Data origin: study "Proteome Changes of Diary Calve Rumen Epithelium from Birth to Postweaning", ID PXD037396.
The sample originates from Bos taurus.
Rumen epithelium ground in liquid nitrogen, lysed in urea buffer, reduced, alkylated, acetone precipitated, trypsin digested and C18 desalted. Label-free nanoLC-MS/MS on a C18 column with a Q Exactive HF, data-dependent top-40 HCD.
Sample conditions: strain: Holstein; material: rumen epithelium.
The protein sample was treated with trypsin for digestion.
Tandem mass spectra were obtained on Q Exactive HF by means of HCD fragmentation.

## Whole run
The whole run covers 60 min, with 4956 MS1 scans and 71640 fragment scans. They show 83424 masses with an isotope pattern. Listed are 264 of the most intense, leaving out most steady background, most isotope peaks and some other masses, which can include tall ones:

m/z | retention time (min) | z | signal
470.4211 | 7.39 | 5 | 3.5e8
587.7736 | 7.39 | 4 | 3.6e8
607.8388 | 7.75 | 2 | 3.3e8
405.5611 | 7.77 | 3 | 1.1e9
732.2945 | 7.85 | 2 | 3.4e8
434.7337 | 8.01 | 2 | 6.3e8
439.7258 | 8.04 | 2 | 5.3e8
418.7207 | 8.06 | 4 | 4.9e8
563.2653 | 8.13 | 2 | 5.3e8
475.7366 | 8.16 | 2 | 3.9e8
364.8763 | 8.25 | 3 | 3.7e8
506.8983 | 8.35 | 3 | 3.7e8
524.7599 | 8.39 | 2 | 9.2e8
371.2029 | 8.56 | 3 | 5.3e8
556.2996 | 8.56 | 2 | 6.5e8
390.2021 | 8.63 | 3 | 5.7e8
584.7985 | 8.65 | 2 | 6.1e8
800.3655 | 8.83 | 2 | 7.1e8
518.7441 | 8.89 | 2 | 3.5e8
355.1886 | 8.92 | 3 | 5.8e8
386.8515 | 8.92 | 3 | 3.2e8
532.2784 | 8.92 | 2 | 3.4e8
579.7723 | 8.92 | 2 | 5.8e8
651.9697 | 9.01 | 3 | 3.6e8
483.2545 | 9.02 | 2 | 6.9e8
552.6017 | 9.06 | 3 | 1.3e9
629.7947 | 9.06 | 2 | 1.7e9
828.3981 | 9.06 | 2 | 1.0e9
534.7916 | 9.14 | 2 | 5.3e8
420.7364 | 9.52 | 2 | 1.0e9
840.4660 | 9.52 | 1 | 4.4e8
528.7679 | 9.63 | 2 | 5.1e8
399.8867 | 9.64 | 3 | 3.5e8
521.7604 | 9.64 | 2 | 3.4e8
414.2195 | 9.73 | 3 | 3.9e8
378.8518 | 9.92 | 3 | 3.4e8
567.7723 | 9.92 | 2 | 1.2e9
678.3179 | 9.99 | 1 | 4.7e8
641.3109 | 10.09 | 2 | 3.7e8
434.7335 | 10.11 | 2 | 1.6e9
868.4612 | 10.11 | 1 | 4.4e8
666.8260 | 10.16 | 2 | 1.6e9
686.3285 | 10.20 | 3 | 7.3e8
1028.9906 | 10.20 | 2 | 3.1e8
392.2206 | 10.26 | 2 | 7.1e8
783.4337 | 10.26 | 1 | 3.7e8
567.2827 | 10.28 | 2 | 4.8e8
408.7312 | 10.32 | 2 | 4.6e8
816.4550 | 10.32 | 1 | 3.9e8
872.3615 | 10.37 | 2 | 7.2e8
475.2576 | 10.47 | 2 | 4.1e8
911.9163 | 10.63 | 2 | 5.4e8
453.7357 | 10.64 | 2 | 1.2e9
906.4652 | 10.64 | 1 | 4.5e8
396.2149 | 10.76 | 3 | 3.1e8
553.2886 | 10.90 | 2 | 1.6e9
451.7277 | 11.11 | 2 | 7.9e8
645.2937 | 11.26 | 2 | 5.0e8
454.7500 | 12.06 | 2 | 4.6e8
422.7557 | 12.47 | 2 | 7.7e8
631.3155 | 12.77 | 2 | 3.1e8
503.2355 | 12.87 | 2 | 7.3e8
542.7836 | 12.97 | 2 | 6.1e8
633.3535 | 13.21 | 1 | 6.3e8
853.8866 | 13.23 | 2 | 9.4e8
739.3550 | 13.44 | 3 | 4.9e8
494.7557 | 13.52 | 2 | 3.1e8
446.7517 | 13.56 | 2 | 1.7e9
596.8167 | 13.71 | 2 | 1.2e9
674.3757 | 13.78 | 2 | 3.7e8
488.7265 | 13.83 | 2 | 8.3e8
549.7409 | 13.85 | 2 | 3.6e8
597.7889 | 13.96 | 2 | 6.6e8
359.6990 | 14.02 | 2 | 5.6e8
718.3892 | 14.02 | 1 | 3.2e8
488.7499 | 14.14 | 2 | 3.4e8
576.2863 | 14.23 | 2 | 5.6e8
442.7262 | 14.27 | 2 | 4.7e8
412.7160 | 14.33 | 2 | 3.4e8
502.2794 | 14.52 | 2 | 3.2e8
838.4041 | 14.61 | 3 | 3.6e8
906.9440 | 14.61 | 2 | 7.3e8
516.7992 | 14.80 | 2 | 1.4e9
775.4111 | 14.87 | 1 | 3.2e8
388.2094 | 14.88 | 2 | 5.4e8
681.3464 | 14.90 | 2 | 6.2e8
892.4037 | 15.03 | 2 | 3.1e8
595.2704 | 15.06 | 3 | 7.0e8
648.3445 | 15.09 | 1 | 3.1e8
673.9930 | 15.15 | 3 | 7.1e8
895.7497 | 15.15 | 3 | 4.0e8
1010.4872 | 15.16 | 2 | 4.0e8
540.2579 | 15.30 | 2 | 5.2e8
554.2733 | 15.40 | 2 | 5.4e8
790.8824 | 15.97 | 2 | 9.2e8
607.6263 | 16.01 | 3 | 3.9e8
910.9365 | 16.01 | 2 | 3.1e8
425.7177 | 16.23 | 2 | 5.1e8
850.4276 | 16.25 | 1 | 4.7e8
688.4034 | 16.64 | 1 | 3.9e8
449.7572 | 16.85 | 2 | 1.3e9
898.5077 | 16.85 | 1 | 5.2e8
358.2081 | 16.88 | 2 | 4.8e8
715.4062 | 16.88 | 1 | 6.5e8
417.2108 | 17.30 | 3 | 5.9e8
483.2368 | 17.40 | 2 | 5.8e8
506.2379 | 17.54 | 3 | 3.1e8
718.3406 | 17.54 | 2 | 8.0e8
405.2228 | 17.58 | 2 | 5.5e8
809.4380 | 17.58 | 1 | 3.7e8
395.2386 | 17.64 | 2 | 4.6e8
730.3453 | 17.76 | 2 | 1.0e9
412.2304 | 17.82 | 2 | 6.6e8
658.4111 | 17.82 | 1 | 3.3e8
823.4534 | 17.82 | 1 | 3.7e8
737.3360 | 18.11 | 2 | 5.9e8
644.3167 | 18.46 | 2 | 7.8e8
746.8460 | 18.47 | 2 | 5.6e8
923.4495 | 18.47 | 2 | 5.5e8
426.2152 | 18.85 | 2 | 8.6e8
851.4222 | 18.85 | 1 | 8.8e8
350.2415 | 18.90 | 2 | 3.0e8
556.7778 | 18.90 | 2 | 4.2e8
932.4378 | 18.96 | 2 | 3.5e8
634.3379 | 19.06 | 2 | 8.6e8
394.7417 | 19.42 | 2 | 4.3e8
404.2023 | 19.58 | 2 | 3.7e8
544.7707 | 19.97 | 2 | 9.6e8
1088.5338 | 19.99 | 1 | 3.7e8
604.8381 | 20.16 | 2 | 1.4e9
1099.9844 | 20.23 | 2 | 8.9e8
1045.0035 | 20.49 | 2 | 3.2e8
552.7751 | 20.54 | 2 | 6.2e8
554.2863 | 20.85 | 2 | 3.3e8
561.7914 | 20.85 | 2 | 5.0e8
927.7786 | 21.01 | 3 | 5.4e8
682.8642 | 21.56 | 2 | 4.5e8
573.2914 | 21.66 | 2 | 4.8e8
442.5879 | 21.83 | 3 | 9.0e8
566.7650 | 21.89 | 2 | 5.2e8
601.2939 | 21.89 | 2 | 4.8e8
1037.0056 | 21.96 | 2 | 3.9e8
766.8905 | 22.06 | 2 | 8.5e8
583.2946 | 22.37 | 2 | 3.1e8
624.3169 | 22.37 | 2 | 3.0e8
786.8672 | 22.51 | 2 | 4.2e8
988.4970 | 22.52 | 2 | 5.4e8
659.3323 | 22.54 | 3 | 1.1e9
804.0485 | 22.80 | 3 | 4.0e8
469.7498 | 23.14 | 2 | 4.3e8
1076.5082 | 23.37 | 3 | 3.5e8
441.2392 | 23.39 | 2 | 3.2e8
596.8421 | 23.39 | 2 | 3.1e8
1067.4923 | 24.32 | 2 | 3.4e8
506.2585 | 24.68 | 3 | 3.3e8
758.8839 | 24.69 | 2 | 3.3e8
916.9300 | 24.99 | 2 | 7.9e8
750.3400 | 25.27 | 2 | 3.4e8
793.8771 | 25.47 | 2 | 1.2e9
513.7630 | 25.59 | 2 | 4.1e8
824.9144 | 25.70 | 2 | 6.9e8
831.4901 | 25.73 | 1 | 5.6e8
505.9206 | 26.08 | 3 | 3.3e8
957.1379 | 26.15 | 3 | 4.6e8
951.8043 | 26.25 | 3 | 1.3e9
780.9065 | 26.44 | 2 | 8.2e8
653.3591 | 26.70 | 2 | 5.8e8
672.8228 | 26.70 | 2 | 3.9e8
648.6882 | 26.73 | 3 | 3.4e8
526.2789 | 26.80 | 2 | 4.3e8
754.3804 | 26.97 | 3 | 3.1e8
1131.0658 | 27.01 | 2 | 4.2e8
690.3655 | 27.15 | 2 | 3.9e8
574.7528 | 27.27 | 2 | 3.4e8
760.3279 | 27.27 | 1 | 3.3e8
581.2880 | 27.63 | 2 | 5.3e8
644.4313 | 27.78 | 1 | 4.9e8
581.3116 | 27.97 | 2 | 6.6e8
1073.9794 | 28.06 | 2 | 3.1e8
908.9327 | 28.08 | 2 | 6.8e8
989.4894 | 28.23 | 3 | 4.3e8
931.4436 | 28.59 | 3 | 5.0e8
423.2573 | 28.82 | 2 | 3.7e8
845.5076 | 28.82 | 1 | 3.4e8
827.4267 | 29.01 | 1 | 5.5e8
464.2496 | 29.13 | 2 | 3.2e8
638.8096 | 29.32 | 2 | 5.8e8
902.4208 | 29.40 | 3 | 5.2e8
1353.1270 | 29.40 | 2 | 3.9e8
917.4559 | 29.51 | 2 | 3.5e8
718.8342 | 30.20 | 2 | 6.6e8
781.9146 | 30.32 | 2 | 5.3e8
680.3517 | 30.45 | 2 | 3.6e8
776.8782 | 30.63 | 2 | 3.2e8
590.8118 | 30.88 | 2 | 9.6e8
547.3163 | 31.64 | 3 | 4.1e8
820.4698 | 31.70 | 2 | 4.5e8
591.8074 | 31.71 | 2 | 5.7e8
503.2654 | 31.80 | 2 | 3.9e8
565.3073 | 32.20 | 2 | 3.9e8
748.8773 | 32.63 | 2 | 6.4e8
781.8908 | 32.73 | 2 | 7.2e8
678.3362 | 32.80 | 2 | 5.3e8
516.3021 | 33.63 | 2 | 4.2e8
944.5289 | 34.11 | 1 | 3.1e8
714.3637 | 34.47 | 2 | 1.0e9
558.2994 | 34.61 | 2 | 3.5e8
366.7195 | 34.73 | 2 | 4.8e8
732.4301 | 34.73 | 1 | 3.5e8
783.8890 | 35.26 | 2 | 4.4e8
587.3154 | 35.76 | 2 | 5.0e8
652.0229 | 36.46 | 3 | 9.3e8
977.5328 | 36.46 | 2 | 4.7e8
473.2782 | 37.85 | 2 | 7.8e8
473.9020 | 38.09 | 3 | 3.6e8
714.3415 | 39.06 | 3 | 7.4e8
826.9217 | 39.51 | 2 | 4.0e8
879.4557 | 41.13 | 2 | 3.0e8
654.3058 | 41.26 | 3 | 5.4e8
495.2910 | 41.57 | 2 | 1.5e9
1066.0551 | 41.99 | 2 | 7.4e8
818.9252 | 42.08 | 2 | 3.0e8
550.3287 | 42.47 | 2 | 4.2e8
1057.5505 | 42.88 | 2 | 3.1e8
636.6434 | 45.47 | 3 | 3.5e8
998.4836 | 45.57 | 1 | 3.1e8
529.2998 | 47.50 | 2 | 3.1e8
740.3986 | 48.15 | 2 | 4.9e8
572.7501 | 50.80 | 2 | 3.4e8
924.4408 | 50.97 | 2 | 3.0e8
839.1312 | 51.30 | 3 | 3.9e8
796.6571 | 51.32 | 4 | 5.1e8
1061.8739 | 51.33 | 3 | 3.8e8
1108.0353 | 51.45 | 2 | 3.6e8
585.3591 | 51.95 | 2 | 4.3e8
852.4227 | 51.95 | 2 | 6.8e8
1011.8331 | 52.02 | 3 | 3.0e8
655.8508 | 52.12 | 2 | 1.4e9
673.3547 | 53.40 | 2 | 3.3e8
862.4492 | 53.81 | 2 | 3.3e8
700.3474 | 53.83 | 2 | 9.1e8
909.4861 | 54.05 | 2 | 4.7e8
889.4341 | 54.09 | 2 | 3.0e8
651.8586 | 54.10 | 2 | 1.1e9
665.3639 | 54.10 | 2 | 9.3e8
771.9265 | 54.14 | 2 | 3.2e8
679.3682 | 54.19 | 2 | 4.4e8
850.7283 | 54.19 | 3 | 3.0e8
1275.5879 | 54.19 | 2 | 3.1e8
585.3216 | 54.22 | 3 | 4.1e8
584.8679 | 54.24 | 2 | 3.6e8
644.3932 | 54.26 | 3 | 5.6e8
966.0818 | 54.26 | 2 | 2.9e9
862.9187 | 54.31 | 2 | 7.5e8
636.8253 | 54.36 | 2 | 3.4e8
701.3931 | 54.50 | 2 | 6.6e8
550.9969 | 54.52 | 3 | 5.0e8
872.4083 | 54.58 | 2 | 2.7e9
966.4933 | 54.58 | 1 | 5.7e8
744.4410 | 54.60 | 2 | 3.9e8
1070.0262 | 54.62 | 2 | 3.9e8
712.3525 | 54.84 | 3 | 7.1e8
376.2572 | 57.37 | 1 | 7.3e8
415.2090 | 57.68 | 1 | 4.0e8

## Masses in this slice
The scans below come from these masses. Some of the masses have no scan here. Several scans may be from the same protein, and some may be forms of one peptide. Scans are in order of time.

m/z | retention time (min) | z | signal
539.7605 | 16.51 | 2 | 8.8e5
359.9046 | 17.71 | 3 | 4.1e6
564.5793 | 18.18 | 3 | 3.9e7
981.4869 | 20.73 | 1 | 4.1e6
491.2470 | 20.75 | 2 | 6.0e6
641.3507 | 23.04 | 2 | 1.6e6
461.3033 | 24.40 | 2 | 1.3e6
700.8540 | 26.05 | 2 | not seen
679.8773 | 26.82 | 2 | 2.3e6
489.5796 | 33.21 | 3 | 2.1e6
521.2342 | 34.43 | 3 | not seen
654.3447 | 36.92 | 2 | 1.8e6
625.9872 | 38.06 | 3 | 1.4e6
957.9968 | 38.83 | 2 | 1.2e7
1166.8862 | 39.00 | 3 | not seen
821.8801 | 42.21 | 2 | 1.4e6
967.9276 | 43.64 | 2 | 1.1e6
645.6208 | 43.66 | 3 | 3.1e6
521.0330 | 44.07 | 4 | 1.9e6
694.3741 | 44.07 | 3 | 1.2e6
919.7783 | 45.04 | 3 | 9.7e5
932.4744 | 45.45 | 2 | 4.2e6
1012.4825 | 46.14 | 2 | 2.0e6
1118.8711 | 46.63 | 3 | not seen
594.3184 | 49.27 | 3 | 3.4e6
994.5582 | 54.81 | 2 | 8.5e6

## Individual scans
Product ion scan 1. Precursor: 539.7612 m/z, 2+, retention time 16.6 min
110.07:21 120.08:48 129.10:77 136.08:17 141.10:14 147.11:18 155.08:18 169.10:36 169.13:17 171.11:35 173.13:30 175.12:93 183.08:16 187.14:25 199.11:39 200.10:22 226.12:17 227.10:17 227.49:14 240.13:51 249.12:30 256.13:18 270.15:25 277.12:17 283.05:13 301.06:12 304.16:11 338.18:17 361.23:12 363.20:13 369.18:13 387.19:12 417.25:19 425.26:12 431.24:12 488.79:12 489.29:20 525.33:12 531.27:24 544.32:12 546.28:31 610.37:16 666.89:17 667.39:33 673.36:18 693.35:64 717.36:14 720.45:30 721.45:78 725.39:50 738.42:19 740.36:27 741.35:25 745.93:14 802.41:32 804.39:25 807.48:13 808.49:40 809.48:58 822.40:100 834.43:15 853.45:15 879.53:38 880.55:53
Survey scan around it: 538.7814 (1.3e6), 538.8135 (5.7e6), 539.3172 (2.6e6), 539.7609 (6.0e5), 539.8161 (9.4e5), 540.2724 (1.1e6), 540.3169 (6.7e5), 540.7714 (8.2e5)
Potential peptides: {"FEEELQQR": "high"}
Fragment annotation:
  175.12 y1
  120.08 imm. F
  802.41 y6
  249.12 a2
  673.36 y5
  277.12 b2
  431.24 y3
  544.32 y4

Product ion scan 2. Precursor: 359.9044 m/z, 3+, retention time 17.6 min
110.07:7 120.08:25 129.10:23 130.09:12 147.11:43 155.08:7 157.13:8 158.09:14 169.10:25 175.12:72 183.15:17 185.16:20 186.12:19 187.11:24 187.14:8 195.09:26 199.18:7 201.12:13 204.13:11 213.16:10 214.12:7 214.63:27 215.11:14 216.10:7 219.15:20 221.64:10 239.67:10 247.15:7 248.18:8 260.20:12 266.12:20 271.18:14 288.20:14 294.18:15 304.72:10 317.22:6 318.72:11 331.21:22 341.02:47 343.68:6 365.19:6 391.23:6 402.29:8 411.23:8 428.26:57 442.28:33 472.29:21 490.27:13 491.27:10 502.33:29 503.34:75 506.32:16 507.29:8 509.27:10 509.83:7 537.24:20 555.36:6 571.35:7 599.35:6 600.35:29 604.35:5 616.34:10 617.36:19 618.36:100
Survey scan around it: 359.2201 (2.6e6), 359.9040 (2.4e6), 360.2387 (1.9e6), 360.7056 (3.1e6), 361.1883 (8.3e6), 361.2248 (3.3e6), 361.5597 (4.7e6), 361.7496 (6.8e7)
Potential peptides: {"RRPILPIGR": "high"}
Fragment annotation:
  175.12 y1
  442.28 y4
  506.32 b4-NH3
  158.09 y1-NH3
  318.72 b5++
  221.64 y4++
  555.36 y5

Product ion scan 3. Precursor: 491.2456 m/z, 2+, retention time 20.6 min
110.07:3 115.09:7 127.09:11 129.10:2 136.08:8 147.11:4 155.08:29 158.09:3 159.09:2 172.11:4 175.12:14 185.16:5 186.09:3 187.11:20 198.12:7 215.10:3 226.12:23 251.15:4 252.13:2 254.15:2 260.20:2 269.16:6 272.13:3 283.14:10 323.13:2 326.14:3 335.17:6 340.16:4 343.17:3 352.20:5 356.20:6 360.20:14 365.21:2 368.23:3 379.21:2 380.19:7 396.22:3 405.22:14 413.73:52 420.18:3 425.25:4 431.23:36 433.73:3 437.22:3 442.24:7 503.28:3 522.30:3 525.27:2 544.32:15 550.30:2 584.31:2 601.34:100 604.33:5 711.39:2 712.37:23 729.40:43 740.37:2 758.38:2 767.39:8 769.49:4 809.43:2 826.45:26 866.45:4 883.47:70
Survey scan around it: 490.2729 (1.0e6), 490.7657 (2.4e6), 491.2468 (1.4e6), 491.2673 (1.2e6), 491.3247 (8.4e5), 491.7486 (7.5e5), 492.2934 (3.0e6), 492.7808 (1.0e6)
Potential peptides: {"DVYTGDALK": "high"}
Fragment annotation:
  187.11 a2
  136.08 imm. Y
  767.39 y7
  604.33 y6
  866.45 y8
  147.11 y1
  433.73 y8++
  215.10 b2
  503.28 y5
  129.10 y1-H2O
  260.20 y2

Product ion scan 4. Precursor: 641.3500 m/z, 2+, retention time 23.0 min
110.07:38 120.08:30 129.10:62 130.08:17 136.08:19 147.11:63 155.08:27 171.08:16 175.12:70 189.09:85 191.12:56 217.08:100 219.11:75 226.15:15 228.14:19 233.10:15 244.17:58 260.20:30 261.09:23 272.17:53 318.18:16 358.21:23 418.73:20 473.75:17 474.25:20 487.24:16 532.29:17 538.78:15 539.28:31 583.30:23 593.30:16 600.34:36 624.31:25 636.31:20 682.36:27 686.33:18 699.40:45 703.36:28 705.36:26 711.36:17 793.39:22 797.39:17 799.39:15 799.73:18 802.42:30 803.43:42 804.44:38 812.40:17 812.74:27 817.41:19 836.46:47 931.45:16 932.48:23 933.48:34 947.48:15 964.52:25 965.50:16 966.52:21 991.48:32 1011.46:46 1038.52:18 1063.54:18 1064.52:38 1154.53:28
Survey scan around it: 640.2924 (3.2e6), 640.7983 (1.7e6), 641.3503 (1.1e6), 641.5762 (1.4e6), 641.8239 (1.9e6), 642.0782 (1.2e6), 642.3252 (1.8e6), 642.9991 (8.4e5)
Potential peptides: {"AFVQHVLENPK": "very high"}
Fragment annotation:
  219.11 b2
  147.11 y1
  129.10 y1-H2O
  244.17 y2
  191.12 a2
  836.46 y7
  699.40 y6
  110.07 imm. H
  600.34 y5
  120.08 imm. F
  682.36 b6
  964.52 y8
  583.30 b5
  358.21 y3
  474.25 y8-NH3++
  418.73 y7++
  1038.52 b9
  130.08 y1-NH3
  473.75 y8-H2O++
  532.29 y9++
  318.18 b3
  487.24 y4
  226.15 y2-H2O
  947.48 y8-NH3

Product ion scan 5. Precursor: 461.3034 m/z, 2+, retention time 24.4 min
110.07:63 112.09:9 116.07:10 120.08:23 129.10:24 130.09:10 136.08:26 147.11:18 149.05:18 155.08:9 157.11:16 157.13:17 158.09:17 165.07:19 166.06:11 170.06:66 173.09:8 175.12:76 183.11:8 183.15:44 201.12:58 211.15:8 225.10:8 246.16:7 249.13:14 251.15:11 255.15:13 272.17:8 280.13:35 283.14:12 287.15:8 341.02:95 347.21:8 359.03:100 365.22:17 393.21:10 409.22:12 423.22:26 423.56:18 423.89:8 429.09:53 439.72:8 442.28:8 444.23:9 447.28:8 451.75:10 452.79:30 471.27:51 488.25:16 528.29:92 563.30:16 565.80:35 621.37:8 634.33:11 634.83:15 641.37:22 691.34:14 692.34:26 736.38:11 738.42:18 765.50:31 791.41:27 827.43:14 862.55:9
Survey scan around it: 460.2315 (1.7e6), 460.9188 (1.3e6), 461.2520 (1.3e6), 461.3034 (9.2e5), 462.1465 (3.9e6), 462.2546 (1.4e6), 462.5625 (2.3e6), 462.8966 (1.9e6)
Potential peptides: {"RPILPIGR": "high"}
Fragment annotation:
  175.12 y1
  765.50 y7
  452.79 precursor-NH3++
  158.09 y1-NH3
  157.11 y1-H2O
  112.09 imm. R-NH3
  442.28 y4

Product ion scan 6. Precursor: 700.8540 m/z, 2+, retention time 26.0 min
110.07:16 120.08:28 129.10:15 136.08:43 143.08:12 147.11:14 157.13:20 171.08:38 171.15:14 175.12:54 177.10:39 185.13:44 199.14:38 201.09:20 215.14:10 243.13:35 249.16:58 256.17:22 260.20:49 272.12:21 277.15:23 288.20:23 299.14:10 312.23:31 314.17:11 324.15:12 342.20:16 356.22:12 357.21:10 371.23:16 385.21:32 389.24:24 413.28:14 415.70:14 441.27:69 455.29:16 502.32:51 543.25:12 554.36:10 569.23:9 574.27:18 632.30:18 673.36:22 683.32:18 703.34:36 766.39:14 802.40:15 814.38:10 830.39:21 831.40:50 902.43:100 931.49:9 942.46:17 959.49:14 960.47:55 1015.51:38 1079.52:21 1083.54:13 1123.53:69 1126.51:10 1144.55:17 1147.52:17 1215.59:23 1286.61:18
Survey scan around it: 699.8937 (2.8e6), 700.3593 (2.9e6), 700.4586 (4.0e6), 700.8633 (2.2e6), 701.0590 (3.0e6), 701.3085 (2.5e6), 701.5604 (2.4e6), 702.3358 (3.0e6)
Potential peptides: no peptide assigned
Part of the spectrum fits: IAAEIAQAEEQAR [z=2] - y1 175.12, b2 185.13, b3 256.17, b4 385.21, y5 632.30, y6 703.34, y7 831.40, y8 902.43, y9 1015.51, y10 1144.55, y11 1215.59

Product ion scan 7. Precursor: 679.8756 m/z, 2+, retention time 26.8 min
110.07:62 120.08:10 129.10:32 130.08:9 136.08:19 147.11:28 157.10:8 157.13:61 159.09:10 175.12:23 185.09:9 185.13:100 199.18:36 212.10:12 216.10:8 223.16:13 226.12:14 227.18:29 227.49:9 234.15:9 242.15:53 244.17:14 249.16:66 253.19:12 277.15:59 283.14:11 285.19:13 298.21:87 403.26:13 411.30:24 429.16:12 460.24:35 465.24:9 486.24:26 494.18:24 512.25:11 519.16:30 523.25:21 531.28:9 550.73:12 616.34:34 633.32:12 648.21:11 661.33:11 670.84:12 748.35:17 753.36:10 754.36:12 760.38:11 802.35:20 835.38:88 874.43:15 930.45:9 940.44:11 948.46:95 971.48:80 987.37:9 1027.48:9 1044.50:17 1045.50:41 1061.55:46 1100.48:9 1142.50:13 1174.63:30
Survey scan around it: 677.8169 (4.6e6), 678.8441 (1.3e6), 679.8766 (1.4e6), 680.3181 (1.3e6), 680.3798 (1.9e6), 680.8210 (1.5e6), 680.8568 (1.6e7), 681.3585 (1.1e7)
Potential peptides: {"AILLISDDDKQK": "very high"}
Fragment annotation:
  185.13 b2
  948.46 y8
  835.38 y7
  298.21 b3
  157.13 a2
  1061.55 y9
  129.10 y1-H2O
  1174.63 y10
  147.11 y1
  411.30 b4
  748.35 y6
  403.26 y3
  633.32 y5
  130.08 y1-NH3
  531.28 y9++
  930.45 y8-H2O
Further peaks fit a co-eluting peptide: YLIPNATQPESK [z=2] - b2 277.15, y4 460.24, y7 760.38, y8 874.43, y9 971.48

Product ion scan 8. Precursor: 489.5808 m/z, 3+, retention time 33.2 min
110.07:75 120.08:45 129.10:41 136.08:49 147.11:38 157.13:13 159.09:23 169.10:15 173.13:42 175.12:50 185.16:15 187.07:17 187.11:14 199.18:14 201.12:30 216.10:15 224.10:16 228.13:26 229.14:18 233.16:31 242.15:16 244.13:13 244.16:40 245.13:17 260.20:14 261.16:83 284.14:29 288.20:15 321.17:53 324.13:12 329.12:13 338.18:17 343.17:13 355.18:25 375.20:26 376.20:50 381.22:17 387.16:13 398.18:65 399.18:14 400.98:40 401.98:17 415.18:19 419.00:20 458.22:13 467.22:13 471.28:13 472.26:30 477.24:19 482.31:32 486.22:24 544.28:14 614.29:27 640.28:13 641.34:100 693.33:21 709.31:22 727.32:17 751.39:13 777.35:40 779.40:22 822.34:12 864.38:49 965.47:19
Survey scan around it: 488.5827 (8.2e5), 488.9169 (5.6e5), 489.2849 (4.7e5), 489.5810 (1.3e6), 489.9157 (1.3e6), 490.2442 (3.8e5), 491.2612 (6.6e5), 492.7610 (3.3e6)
Potential peptides: {"APWMPGSVPYHPK": "very high"}
Fragment annotation:
  641.34 y5
  110.07 imm. H
  398.18 PYH internal
  321.17 y5++
  136.08 imm. Y
  129.10 y1-H2O
  244.16 y2
  147.11 y1
  355.18 b3
  486.22 b4
  159.09 imm. W
  709.31 b7-H2O
  415.18 PWM internal
  381.22 y3
  727.32 b7
  169.10 b2
  544.28 y4
  244.13 GSV internal
  640.28 b6

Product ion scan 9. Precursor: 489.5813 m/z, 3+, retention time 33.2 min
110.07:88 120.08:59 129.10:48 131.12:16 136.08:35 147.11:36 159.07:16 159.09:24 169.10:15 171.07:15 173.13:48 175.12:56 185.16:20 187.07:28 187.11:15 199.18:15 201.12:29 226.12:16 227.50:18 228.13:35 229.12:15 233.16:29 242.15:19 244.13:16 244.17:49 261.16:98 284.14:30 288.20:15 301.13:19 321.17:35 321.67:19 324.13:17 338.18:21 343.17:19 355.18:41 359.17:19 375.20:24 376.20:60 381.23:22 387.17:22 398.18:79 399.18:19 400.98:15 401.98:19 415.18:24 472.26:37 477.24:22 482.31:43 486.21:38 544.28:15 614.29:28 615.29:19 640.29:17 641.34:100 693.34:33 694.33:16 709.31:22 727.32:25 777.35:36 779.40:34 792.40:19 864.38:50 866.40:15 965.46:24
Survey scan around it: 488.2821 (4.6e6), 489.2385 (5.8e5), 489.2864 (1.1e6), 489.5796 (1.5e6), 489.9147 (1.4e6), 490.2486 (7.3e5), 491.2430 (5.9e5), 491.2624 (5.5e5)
The same precursor as scan 8 and at about the same time. Recurring here: scan 8's b6, b7, y1, y2, y3, y4, y5 and y5++.
Potential peptides: {"APWMPGSVPYHPK": "very high"}
Fragment annotation:
  641.34 y5
  110.07 imm. H
  398.18 PYH internal
  244.17 y2
  129.10 y1-H2O
  355.18 b3
  486.21 b4
  147.11 y1
  136.08 imm. Y
  321.17 y5++
  727.32 b7
  159.09 imm. W
  415.18 PWM internal
  709.31 b7-H2O
  381.23 y3
  640.29 b6
  226.12 GSV-H2O internal
  244.13 GSV internal
  544.28 y4
  169.10 b2

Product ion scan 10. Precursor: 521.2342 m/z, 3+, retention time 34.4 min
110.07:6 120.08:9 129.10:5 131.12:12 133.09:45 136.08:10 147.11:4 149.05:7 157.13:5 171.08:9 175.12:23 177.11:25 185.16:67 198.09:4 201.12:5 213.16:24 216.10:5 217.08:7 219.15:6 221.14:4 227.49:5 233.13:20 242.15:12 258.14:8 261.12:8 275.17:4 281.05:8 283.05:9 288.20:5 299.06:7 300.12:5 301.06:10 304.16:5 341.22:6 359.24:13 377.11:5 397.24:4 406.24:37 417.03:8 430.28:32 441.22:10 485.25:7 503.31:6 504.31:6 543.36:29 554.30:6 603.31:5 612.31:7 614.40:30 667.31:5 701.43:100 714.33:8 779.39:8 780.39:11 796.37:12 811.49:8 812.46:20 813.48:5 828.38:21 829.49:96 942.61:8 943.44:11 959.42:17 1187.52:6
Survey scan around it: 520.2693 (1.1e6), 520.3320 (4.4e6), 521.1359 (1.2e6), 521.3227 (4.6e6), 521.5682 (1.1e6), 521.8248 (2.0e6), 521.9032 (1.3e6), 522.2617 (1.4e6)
Potential peptides: {"LC[+57.0215]TDLMNC[+57.0215]LHER": "high"}
Fragment annotation:
  175.12 y1
  828.38 y6
  959.42 y7
  441.22 y3
  714.33 y5
  554.30 y4
  1187.52 y9
  110.07 imm. H
  304.16 y2
Further peaks fit a co-eluting peptide: VLQSALAAIR [z=2] - b2 213.16, y2 288.20, b3 341.22, y3 359.24, y4 430.28, y5 543.36, y6 614.40, y7 701.43, y8 829.49

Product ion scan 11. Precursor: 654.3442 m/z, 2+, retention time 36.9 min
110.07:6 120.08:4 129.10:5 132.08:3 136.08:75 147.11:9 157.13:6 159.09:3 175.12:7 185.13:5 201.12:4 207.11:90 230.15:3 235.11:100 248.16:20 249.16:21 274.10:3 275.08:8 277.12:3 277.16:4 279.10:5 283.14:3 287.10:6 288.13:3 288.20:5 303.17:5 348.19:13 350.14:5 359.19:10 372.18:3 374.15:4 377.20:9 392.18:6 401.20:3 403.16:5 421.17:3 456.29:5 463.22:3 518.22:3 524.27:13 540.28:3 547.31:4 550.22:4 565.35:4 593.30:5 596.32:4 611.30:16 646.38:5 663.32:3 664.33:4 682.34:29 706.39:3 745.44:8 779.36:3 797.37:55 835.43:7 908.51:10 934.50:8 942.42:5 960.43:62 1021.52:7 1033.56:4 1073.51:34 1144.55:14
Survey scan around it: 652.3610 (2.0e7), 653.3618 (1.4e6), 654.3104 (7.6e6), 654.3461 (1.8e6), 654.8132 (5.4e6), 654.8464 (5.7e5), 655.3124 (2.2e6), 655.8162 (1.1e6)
Potential peptides: {"GDNLYVVTEAVK": "very high"}
Fragment annotation:
  136.08 imm. Y
  1144.55 b11-NH3
  908.51 y8
  147.11 y1
  745.44 y7
  287.10 b3
  129.10 y1-H2O
  646.38 y6
  547.31 y5
Further peaks fit a co-eluting peptide: YALYDASFETK [z=2] - b2 235.11, y2 248.16, b3 348.19, y3 377.20, y4 524.27, y5 611.30, y6 682.34, y7 797.37, y8 960.43, y9 1073.51

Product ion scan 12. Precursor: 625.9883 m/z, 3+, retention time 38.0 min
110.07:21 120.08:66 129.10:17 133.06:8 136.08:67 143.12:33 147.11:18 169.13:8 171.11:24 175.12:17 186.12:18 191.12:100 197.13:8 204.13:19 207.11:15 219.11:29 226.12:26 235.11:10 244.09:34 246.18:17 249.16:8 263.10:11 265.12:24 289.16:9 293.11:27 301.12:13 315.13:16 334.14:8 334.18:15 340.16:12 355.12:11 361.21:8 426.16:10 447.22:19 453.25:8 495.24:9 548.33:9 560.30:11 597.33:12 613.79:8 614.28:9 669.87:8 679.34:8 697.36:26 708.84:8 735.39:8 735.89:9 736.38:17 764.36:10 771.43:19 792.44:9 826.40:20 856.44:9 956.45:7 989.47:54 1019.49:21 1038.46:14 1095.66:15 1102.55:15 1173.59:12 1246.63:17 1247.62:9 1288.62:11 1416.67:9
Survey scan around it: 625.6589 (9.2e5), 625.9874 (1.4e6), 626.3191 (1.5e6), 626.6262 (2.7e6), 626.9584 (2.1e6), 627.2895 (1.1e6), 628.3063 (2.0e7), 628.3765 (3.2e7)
Potential peptides: {"AVYAPQNIYC[+57.0215]VHVDVK": "very high"}
Fragment annotation:
  136.08 imm. Y
  143.12 a2
  171.11 b2
  1019.49 y8
  110.07 imm. H
  147.11 y1
  246.18 y2
  129.10 y1-H2O
  736.38 y12++
  1246.63 y10
  334.18 b3
  340.16 PQN internal
  597.33 y5
  1416.67 b12
  856.44 y7
  708.84 b12++
  361.21 y3
  453.25 PQNI internal
  679.34 y11-NH3++

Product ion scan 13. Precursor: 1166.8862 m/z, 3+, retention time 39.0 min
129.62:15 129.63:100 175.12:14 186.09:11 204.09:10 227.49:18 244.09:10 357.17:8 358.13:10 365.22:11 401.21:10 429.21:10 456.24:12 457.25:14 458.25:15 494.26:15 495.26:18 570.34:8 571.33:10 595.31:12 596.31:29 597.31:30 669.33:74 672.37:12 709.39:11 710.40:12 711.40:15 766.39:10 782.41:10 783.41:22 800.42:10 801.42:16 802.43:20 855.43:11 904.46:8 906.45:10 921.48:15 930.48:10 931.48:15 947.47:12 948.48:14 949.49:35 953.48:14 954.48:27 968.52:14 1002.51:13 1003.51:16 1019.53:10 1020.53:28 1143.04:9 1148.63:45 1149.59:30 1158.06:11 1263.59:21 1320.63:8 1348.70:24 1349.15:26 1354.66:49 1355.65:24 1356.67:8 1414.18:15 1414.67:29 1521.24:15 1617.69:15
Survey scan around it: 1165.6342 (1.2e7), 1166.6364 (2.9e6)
Potential peptides: {"NADGVTLMGINQTGDQASQNKPSSDLSVPGNPER with an M+1 precursor": "very low", "NADGVTLMGINQTGDQ[+0.9840]ASQNKPSSDLSVPGNPER": "very low", "NADGVTLMGIN[+0.9840]QTGDQASQNKPSSDLSVPGNPER": "very low", "NADGVTLMGINQTGDQASQN[+0.9840]KPSSDLSVPGNPER": "very low"}
Fragment annotation for the leading candidate:
  669.33 y6
  1354.66 y13
  1414.67 y27++ M+1
  954.48 b10-H2O
  1355.65 b14-NH3
  1263.59 y24++
  1521.24 y29++
  1414.18 y27++
  968.52 y9
  175.12 y1
  855.43 y8
  186.09 b2
  401.21 y3
  358.13 b4
  244.09 ADG internal
  906.45 y17++

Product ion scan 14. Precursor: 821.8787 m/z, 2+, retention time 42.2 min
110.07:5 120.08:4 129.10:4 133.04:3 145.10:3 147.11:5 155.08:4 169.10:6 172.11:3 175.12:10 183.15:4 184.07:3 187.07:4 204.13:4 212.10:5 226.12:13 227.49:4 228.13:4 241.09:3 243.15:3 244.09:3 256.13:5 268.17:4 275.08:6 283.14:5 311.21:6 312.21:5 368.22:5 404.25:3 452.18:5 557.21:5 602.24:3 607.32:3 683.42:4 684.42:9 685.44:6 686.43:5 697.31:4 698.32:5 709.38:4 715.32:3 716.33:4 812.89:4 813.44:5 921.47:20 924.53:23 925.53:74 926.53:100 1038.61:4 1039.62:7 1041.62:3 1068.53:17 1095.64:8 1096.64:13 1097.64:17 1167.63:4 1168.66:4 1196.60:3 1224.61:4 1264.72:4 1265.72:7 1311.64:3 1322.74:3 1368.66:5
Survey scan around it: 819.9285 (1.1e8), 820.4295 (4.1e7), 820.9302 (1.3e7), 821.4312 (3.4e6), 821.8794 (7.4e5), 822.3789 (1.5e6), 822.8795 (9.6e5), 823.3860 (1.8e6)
Potential peptides: {"GGC[+57.0215]GSGVFPDSFASVAK": "high"}
Fragment annotation:
  921.47 y9
  1068.53 y10
  275.08 b3
  147.11 y1
  557.21 b7-H2O
  1368.66 y14
  1224.61 y12
  129.10 y1-H2O
  709.38 y7
  120.08 imm. F
  404.25 y4
  133.04 imm. C(cam)
  1311.64 y13

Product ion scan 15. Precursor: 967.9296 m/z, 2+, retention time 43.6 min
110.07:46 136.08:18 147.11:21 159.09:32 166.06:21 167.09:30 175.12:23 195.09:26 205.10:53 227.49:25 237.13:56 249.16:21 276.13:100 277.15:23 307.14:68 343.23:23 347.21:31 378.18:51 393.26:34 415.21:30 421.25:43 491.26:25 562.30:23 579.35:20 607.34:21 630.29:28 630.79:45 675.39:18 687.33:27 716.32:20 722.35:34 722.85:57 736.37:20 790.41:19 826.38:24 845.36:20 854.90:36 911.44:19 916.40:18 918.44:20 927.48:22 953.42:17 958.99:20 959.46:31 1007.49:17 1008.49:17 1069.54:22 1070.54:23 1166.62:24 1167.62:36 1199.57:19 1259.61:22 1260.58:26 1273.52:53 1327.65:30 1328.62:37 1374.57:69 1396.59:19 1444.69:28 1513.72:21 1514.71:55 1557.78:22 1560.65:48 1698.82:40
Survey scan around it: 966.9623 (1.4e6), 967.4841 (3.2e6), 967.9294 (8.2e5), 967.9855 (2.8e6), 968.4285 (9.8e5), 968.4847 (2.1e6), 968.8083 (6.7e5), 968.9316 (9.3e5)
Potential peptides: {"FGAVWTGDNAAEWDHMK": "very high"}
Fragment annotation:
  276.13 b3
  1374.57 y12
  1273.52 y11
  205.10 b2
  1560.65 y13
  110.07 imm. H
  159.09 imm. W
  415.21 y3
  147.11 y1
  716.32 y5
  845.36 y6
  916.40 y7

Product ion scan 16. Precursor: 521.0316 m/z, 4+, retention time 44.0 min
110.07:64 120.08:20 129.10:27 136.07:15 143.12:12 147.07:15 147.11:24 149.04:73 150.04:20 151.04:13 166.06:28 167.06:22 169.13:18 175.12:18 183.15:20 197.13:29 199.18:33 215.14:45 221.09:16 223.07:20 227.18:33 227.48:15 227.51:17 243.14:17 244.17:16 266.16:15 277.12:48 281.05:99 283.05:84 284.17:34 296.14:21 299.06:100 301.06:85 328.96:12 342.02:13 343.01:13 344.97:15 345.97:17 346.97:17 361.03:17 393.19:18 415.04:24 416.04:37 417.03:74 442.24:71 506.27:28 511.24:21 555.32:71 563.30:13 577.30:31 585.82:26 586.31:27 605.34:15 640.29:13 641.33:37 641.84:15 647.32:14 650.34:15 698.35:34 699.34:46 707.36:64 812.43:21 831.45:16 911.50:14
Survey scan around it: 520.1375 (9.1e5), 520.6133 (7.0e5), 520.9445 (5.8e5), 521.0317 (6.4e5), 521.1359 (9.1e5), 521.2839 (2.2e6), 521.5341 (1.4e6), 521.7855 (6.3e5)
Potential peptides: {"ELGDKDFRPLQNLLSAHK": "high"}
Fragment annotation:
  442.24 y4
  555.32 y5
  707.36 b12++
  110.07 imm. H
  215.14 a2
  641.33 b11-H2O++
  698.35 b12-H2O++
  284.17 y2
  577.30 b10-H2O++
  129.10 y1-H2O
  586.31 b10++
  147.11 y1
  296.14 SAH internal
  120.08 imm. F
  243.14 b2
  266.16 y2-H2O
  650.34 b11++
  640.29 b6-H2O

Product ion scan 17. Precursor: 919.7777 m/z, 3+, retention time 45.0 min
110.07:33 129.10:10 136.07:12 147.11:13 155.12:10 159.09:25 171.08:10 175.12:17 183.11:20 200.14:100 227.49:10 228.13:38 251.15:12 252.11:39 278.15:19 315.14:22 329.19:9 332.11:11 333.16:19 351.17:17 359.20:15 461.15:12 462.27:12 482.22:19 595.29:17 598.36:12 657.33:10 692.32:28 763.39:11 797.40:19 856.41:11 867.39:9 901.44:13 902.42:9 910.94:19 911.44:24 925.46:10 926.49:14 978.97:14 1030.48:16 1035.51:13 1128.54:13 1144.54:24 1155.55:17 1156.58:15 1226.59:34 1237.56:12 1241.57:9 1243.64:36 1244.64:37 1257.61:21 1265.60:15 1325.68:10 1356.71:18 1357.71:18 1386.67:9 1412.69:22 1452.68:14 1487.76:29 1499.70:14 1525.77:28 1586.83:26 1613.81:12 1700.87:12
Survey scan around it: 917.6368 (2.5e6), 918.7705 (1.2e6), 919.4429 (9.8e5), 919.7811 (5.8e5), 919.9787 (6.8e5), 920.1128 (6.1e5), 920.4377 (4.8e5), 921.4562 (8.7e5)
Potential peptides: {"NLSDEEISQQLNQ[+0.9840]LNSSHQEAIMK": "low", "NLSDEEISQQLN[+0.9840]QLNSSHQEAIMK": "very low", "NLSDEEISQ[+0.9840]QLNQLNSSHQEAIMK": "very low", "NLSDEEISQQ[+0.9840]LNQLNSSHQEAIMK": "very low"}
Positional isomers that this scan does not fully resolve.
Fragment annotation for the leading candidate:
  200.14 a2
  228.13 b2
  110.07 imm. H
  1144.54 y10
  1257.61 b11
  278.15 y2
  1155.55 y20-H2O++
  1030.48 y9
  1265.60 y22++
  978.97 y17++
  147.11 y1
  1035.51 y18++
  461.15 SDEE internal
  462.27 y4
  1613.81 y14
  332.11 SDE internal
  129.10 y1-H2O
  925.46 y8-H2O
  1386.67 y12

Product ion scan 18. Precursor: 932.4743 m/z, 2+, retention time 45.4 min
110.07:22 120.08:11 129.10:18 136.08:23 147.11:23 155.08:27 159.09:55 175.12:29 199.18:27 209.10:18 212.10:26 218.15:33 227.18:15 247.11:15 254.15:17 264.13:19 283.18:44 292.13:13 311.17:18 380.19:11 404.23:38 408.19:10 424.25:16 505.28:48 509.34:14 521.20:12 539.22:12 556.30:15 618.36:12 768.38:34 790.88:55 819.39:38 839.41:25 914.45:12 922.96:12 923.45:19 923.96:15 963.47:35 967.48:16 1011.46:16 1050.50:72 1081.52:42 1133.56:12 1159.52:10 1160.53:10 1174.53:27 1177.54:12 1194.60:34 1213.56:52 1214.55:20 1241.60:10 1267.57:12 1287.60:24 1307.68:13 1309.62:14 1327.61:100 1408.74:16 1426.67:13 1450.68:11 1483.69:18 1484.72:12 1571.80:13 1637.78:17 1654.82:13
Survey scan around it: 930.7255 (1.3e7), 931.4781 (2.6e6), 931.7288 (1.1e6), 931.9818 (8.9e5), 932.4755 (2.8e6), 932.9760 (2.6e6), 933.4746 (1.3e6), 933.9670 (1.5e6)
Potential peptides: {"LLGPGVNYSGC[+57.0215]QITWAK": "very high"}
Fragment annotation:
  1327.61 y11
  1050.50 y9
  159.09 imm. W
  790.88 y14++
  1213.56 y10
  505.28 y4
  819.39 y15++
  404.23 y3
  963.47 y8
  218.15 y2
  155.08 GP internal
  199.18 a2
  212.10 GPG internal
  147.11 y1
  136.08 imm. Y
  923.45 precursor-H2O++
  129.10 y1-H2O
  1483.69 y13
  311.17 GPGV internal
  1637.78 y15
  254.15 PGV internal
  923.96 precursor-NH3++
  227.18 b2
  1309.62 y11-H2O
  1426.67 y12
  618.36 y5

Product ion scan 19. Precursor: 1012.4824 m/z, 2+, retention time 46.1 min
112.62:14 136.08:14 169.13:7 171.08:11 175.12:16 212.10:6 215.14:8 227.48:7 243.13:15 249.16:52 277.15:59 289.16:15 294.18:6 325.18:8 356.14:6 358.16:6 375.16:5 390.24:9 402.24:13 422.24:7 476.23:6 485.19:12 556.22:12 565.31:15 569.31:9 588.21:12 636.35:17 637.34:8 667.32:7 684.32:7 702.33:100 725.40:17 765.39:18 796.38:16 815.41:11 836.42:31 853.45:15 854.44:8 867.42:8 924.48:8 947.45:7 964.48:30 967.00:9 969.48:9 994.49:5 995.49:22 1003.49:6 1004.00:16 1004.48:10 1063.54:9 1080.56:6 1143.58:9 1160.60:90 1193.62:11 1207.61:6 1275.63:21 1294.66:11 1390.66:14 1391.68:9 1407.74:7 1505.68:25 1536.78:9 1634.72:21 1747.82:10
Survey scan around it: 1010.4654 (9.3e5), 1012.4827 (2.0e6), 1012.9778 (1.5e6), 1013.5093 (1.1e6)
Potential peptides: {"LYLEDDDPVQAEAYINR": "very high"}
Fragment annotation:
  1160.60 y10
  277.15 b2
  249.16 a2
  836.42 y7
  964.48 y8
  1505.68 y13
  1275.63 y11
  1634.72 y14
  765.39 y6
  636.35 y5
  175.12 y1
  289.16 y2
  243.13 LE internal
  565.31 y4
  136.08 imm. Y
  1390.66 y12
  402.24 y3
  1747.82 y15
  390.24 b3
  1143.58 y10-NH3
  325.18 PVQ internal
  215.14 LE-CO internal
  947.45 y8-NH3
  358.16 LED internal

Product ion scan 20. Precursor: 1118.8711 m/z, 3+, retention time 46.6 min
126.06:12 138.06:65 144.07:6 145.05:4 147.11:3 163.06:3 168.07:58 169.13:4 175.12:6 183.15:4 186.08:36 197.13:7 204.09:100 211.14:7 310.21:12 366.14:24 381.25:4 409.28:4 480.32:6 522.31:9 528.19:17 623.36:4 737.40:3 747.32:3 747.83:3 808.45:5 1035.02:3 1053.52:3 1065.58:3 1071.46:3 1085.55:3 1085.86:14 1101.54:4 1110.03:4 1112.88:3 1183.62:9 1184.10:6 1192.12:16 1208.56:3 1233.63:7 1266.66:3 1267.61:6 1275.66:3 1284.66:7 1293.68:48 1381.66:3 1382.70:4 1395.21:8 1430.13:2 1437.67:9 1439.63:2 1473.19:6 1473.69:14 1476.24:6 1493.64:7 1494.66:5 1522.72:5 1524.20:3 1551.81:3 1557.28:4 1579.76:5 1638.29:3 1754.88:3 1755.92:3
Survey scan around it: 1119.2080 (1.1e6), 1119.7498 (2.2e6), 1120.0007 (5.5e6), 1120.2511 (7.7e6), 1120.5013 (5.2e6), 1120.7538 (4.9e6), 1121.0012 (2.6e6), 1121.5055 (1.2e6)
Potential peptides: {"VPLVAPEDLRDDIIENAPTSHTEEYSGEEK with an M+1 precursor": "low"}
Fragment annotation:
  1473.69 y26++ M+1
  310.21 b3
  1183.62 b22-H2O++
  1437.67 y25++
  197.13 b2
  1493.64 y13
  1473.19 y26++
  1184.10 b22-NH3++
  480.32 b5
  1522.72 y27++
  409.28 b4
  169.13 a2
  747.83 y13++ M+1
  1112.88 precursor-NH3+++
  747.32 y13++
  147.11 y1
  1071.46 y9

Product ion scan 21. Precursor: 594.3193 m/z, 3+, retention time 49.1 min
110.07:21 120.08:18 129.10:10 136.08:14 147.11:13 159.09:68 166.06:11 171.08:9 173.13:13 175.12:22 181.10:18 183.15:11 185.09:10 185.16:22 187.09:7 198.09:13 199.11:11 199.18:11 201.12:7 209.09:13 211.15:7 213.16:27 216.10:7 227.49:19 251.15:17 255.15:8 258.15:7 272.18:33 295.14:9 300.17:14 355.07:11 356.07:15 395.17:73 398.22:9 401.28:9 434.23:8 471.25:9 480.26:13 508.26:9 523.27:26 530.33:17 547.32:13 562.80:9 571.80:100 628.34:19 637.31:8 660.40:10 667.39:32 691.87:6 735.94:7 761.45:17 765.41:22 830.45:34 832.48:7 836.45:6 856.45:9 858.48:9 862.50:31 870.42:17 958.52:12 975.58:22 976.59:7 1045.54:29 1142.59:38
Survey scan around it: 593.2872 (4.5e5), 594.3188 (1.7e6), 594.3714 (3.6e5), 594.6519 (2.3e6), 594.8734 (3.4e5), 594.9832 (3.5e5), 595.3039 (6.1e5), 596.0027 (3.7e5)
Potential peptides: {"EPWLLPSQYHEIIR": "very high"}
Fragment annotation:
  571.80 y9++
  395.17 b3-H2O
  159.09 imm. W
  1142.59 y9
  830.45 y6
  272.18 WL-CO internal
  667.39 y5
  1045.54 y8
  523.27 y8++
  175.12 y1
  110.07 imm. H
  628.34 y10++
  530.33 y4
  300.17 WL internal
  136.08 imm. Y
  209.09 b2-H2O
  198.09 SQ-H2O internal
  958.52 y7
  199.11 a2
  183.15 LP-CO internal
  185.09 PS internal
  562.80 y9-H2O++
  471.25 y7-NH3++
  508.26 b4-H2O
  401.28 y3
  211.15 LP internal
  216.10 SQ internal
Further peaks fit a co-eluting peptide: VLITTLITASR [z=2] - b2 213.16, y4 434.23, y5 547.32, y6 660.40, y7 761.45, y8 862.50, y9 975.58

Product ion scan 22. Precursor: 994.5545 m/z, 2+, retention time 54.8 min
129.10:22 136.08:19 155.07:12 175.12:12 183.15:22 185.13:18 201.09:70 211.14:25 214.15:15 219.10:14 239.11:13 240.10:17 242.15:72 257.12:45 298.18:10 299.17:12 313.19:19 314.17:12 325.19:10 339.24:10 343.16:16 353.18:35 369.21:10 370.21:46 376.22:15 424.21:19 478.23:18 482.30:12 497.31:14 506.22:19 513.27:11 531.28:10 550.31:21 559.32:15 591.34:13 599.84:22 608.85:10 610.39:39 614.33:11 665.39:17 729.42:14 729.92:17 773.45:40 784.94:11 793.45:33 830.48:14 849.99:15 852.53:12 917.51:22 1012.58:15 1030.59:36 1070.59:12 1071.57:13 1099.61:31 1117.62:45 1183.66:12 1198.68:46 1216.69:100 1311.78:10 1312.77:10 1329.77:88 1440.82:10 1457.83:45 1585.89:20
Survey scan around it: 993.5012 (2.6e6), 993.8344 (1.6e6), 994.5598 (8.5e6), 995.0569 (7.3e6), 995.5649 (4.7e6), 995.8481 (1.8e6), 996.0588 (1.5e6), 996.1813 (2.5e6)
Potential peptides: {"KPLSALYGSLSVLQQLAEA": "very high"}
Fragment annotation:
  1216.69 b12
  1329.77 b13
  242.15 LQ internal
  201.09 y2-H2O
  1198.68 b12-H2O
  370.21 LQQ internal
  1457.83 b14
  257.12 QQ internal
  1117.62 b11
  773.45 b7
  610.39 b6
  1030.59 b10
  793.45 b15++
  1099.61 b11-H2O
  211.14 PL internal
  599.84 b12-H2O++
  917.51 b9
  183.15 PL-CO internal
  550.31 b11-H2O++
  1585.89 b15
  136.08 imm. Y
  313.19 QLA internal
  185.13 AL internal
  729.92 b14++ M+1
  665.39 b13++
  214.15 LQ-CO internal
  1012.58 b10-H2O
  849.99 b16++
  559.32 b11++
  729.42 b14++
  830.48 b8
  219.10 y2
  497.31 b5
  482.30 PLSAL internal
  314.17 LAE internal
  513.27 y5-H2O
  784.94 b15-NH3++
  531.28 y5
  608.85 b12++
  369.21 PLSA internal
  339.24 b3
  298.18 PLS internal

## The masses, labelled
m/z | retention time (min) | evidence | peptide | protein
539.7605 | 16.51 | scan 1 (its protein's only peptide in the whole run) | FEEELQQR | PLA2G4E (rests on one peptide)
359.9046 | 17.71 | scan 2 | RRPILPIGR | GSDMC
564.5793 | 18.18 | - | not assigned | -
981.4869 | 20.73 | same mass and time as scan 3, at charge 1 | DVYTGDALK | PSMB1
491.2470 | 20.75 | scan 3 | DVYTGDALK | PSMB1
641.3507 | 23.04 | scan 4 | AFVQHVLENPK | GCNT3
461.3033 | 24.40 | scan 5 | RPILPIGR | GSDMC
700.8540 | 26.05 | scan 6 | not assigned | -
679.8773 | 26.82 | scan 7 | AILLISDDDKQK | GSDMC
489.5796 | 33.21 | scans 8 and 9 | APWMPGSVPYHPK | GCNT3
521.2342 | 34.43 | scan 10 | LC[+57.0215]TDLMNC[+57.0215]LHER | PACSIN2
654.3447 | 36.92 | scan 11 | GDNLYVVTEAVK | GSDMC
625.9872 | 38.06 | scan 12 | AVYAPQNIYC[+57.0215]VHVDVK | GCNT3
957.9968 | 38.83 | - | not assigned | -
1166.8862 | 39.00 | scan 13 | NADGVTLMGINQTGDQASQNKPSSDLSVPGNPER with an M+1 precursor (only a guess) | PACSIN2, if the peptide is right
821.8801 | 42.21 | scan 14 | GGC[+57.0215]GSGVFPDSFASVAK | ELANE
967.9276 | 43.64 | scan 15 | FGAVWTGDNAAEWDHMK | GANAB
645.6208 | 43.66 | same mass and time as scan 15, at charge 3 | FGAVWTGDNAAEWDHMK | GANAB
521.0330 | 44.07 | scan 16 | ELGDKDFRPLQNLLSAHK | GSDMC
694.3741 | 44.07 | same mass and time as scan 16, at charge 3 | ELGDKDFRPLQNLLSAHK | GSDMC
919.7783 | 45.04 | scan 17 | NLSDEEISQQLNQ[+0.9840]LNSSHQEAIMK (site uncertain) | COMMD8
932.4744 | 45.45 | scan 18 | LLGPGVNYSGC[+57.0215]QITWAK | STAT3
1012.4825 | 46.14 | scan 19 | LYLEDDDPVQAEAYINR | COPS4
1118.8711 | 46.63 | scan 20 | VPLVAPEDLRDDIIENAPTSHTEEYSGEEK with an M+1 precursor (uncertain) | PRMT5, if the peptide is right
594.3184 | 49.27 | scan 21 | EPWLLPSQYHEIIR | GANAB
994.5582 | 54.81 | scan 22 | KPLSALYGSLSVLQQLAEA | GSDMC

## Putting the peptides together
- Scans 2, 5, 7, 11, 16 and 22: 6 peptides of Gasdermin C (GSDMC, Q2KJ26). These scans cover residues 15-32, 151-162, 228-239, 282-290 and 469-487 of its 487 residues.
- Scans 4, 8, 9 and 12: 3 peptides of Beta-1,3-galactosyl-O-glycosyl-glycoprotein beta-1,6-N-acetylglucosaminyltransferase 3 (GCNT3, Q7YQE1). These scans cover residues 155-170, 306-316 and 341-353 of its 440 residues.
- Scans 15 and 21: 2 peptides of Neutral alpha-glucosidase AB (GANAB, F1N6Y1). These scans cover residues 633-649 and 707-720 of its 966 residues.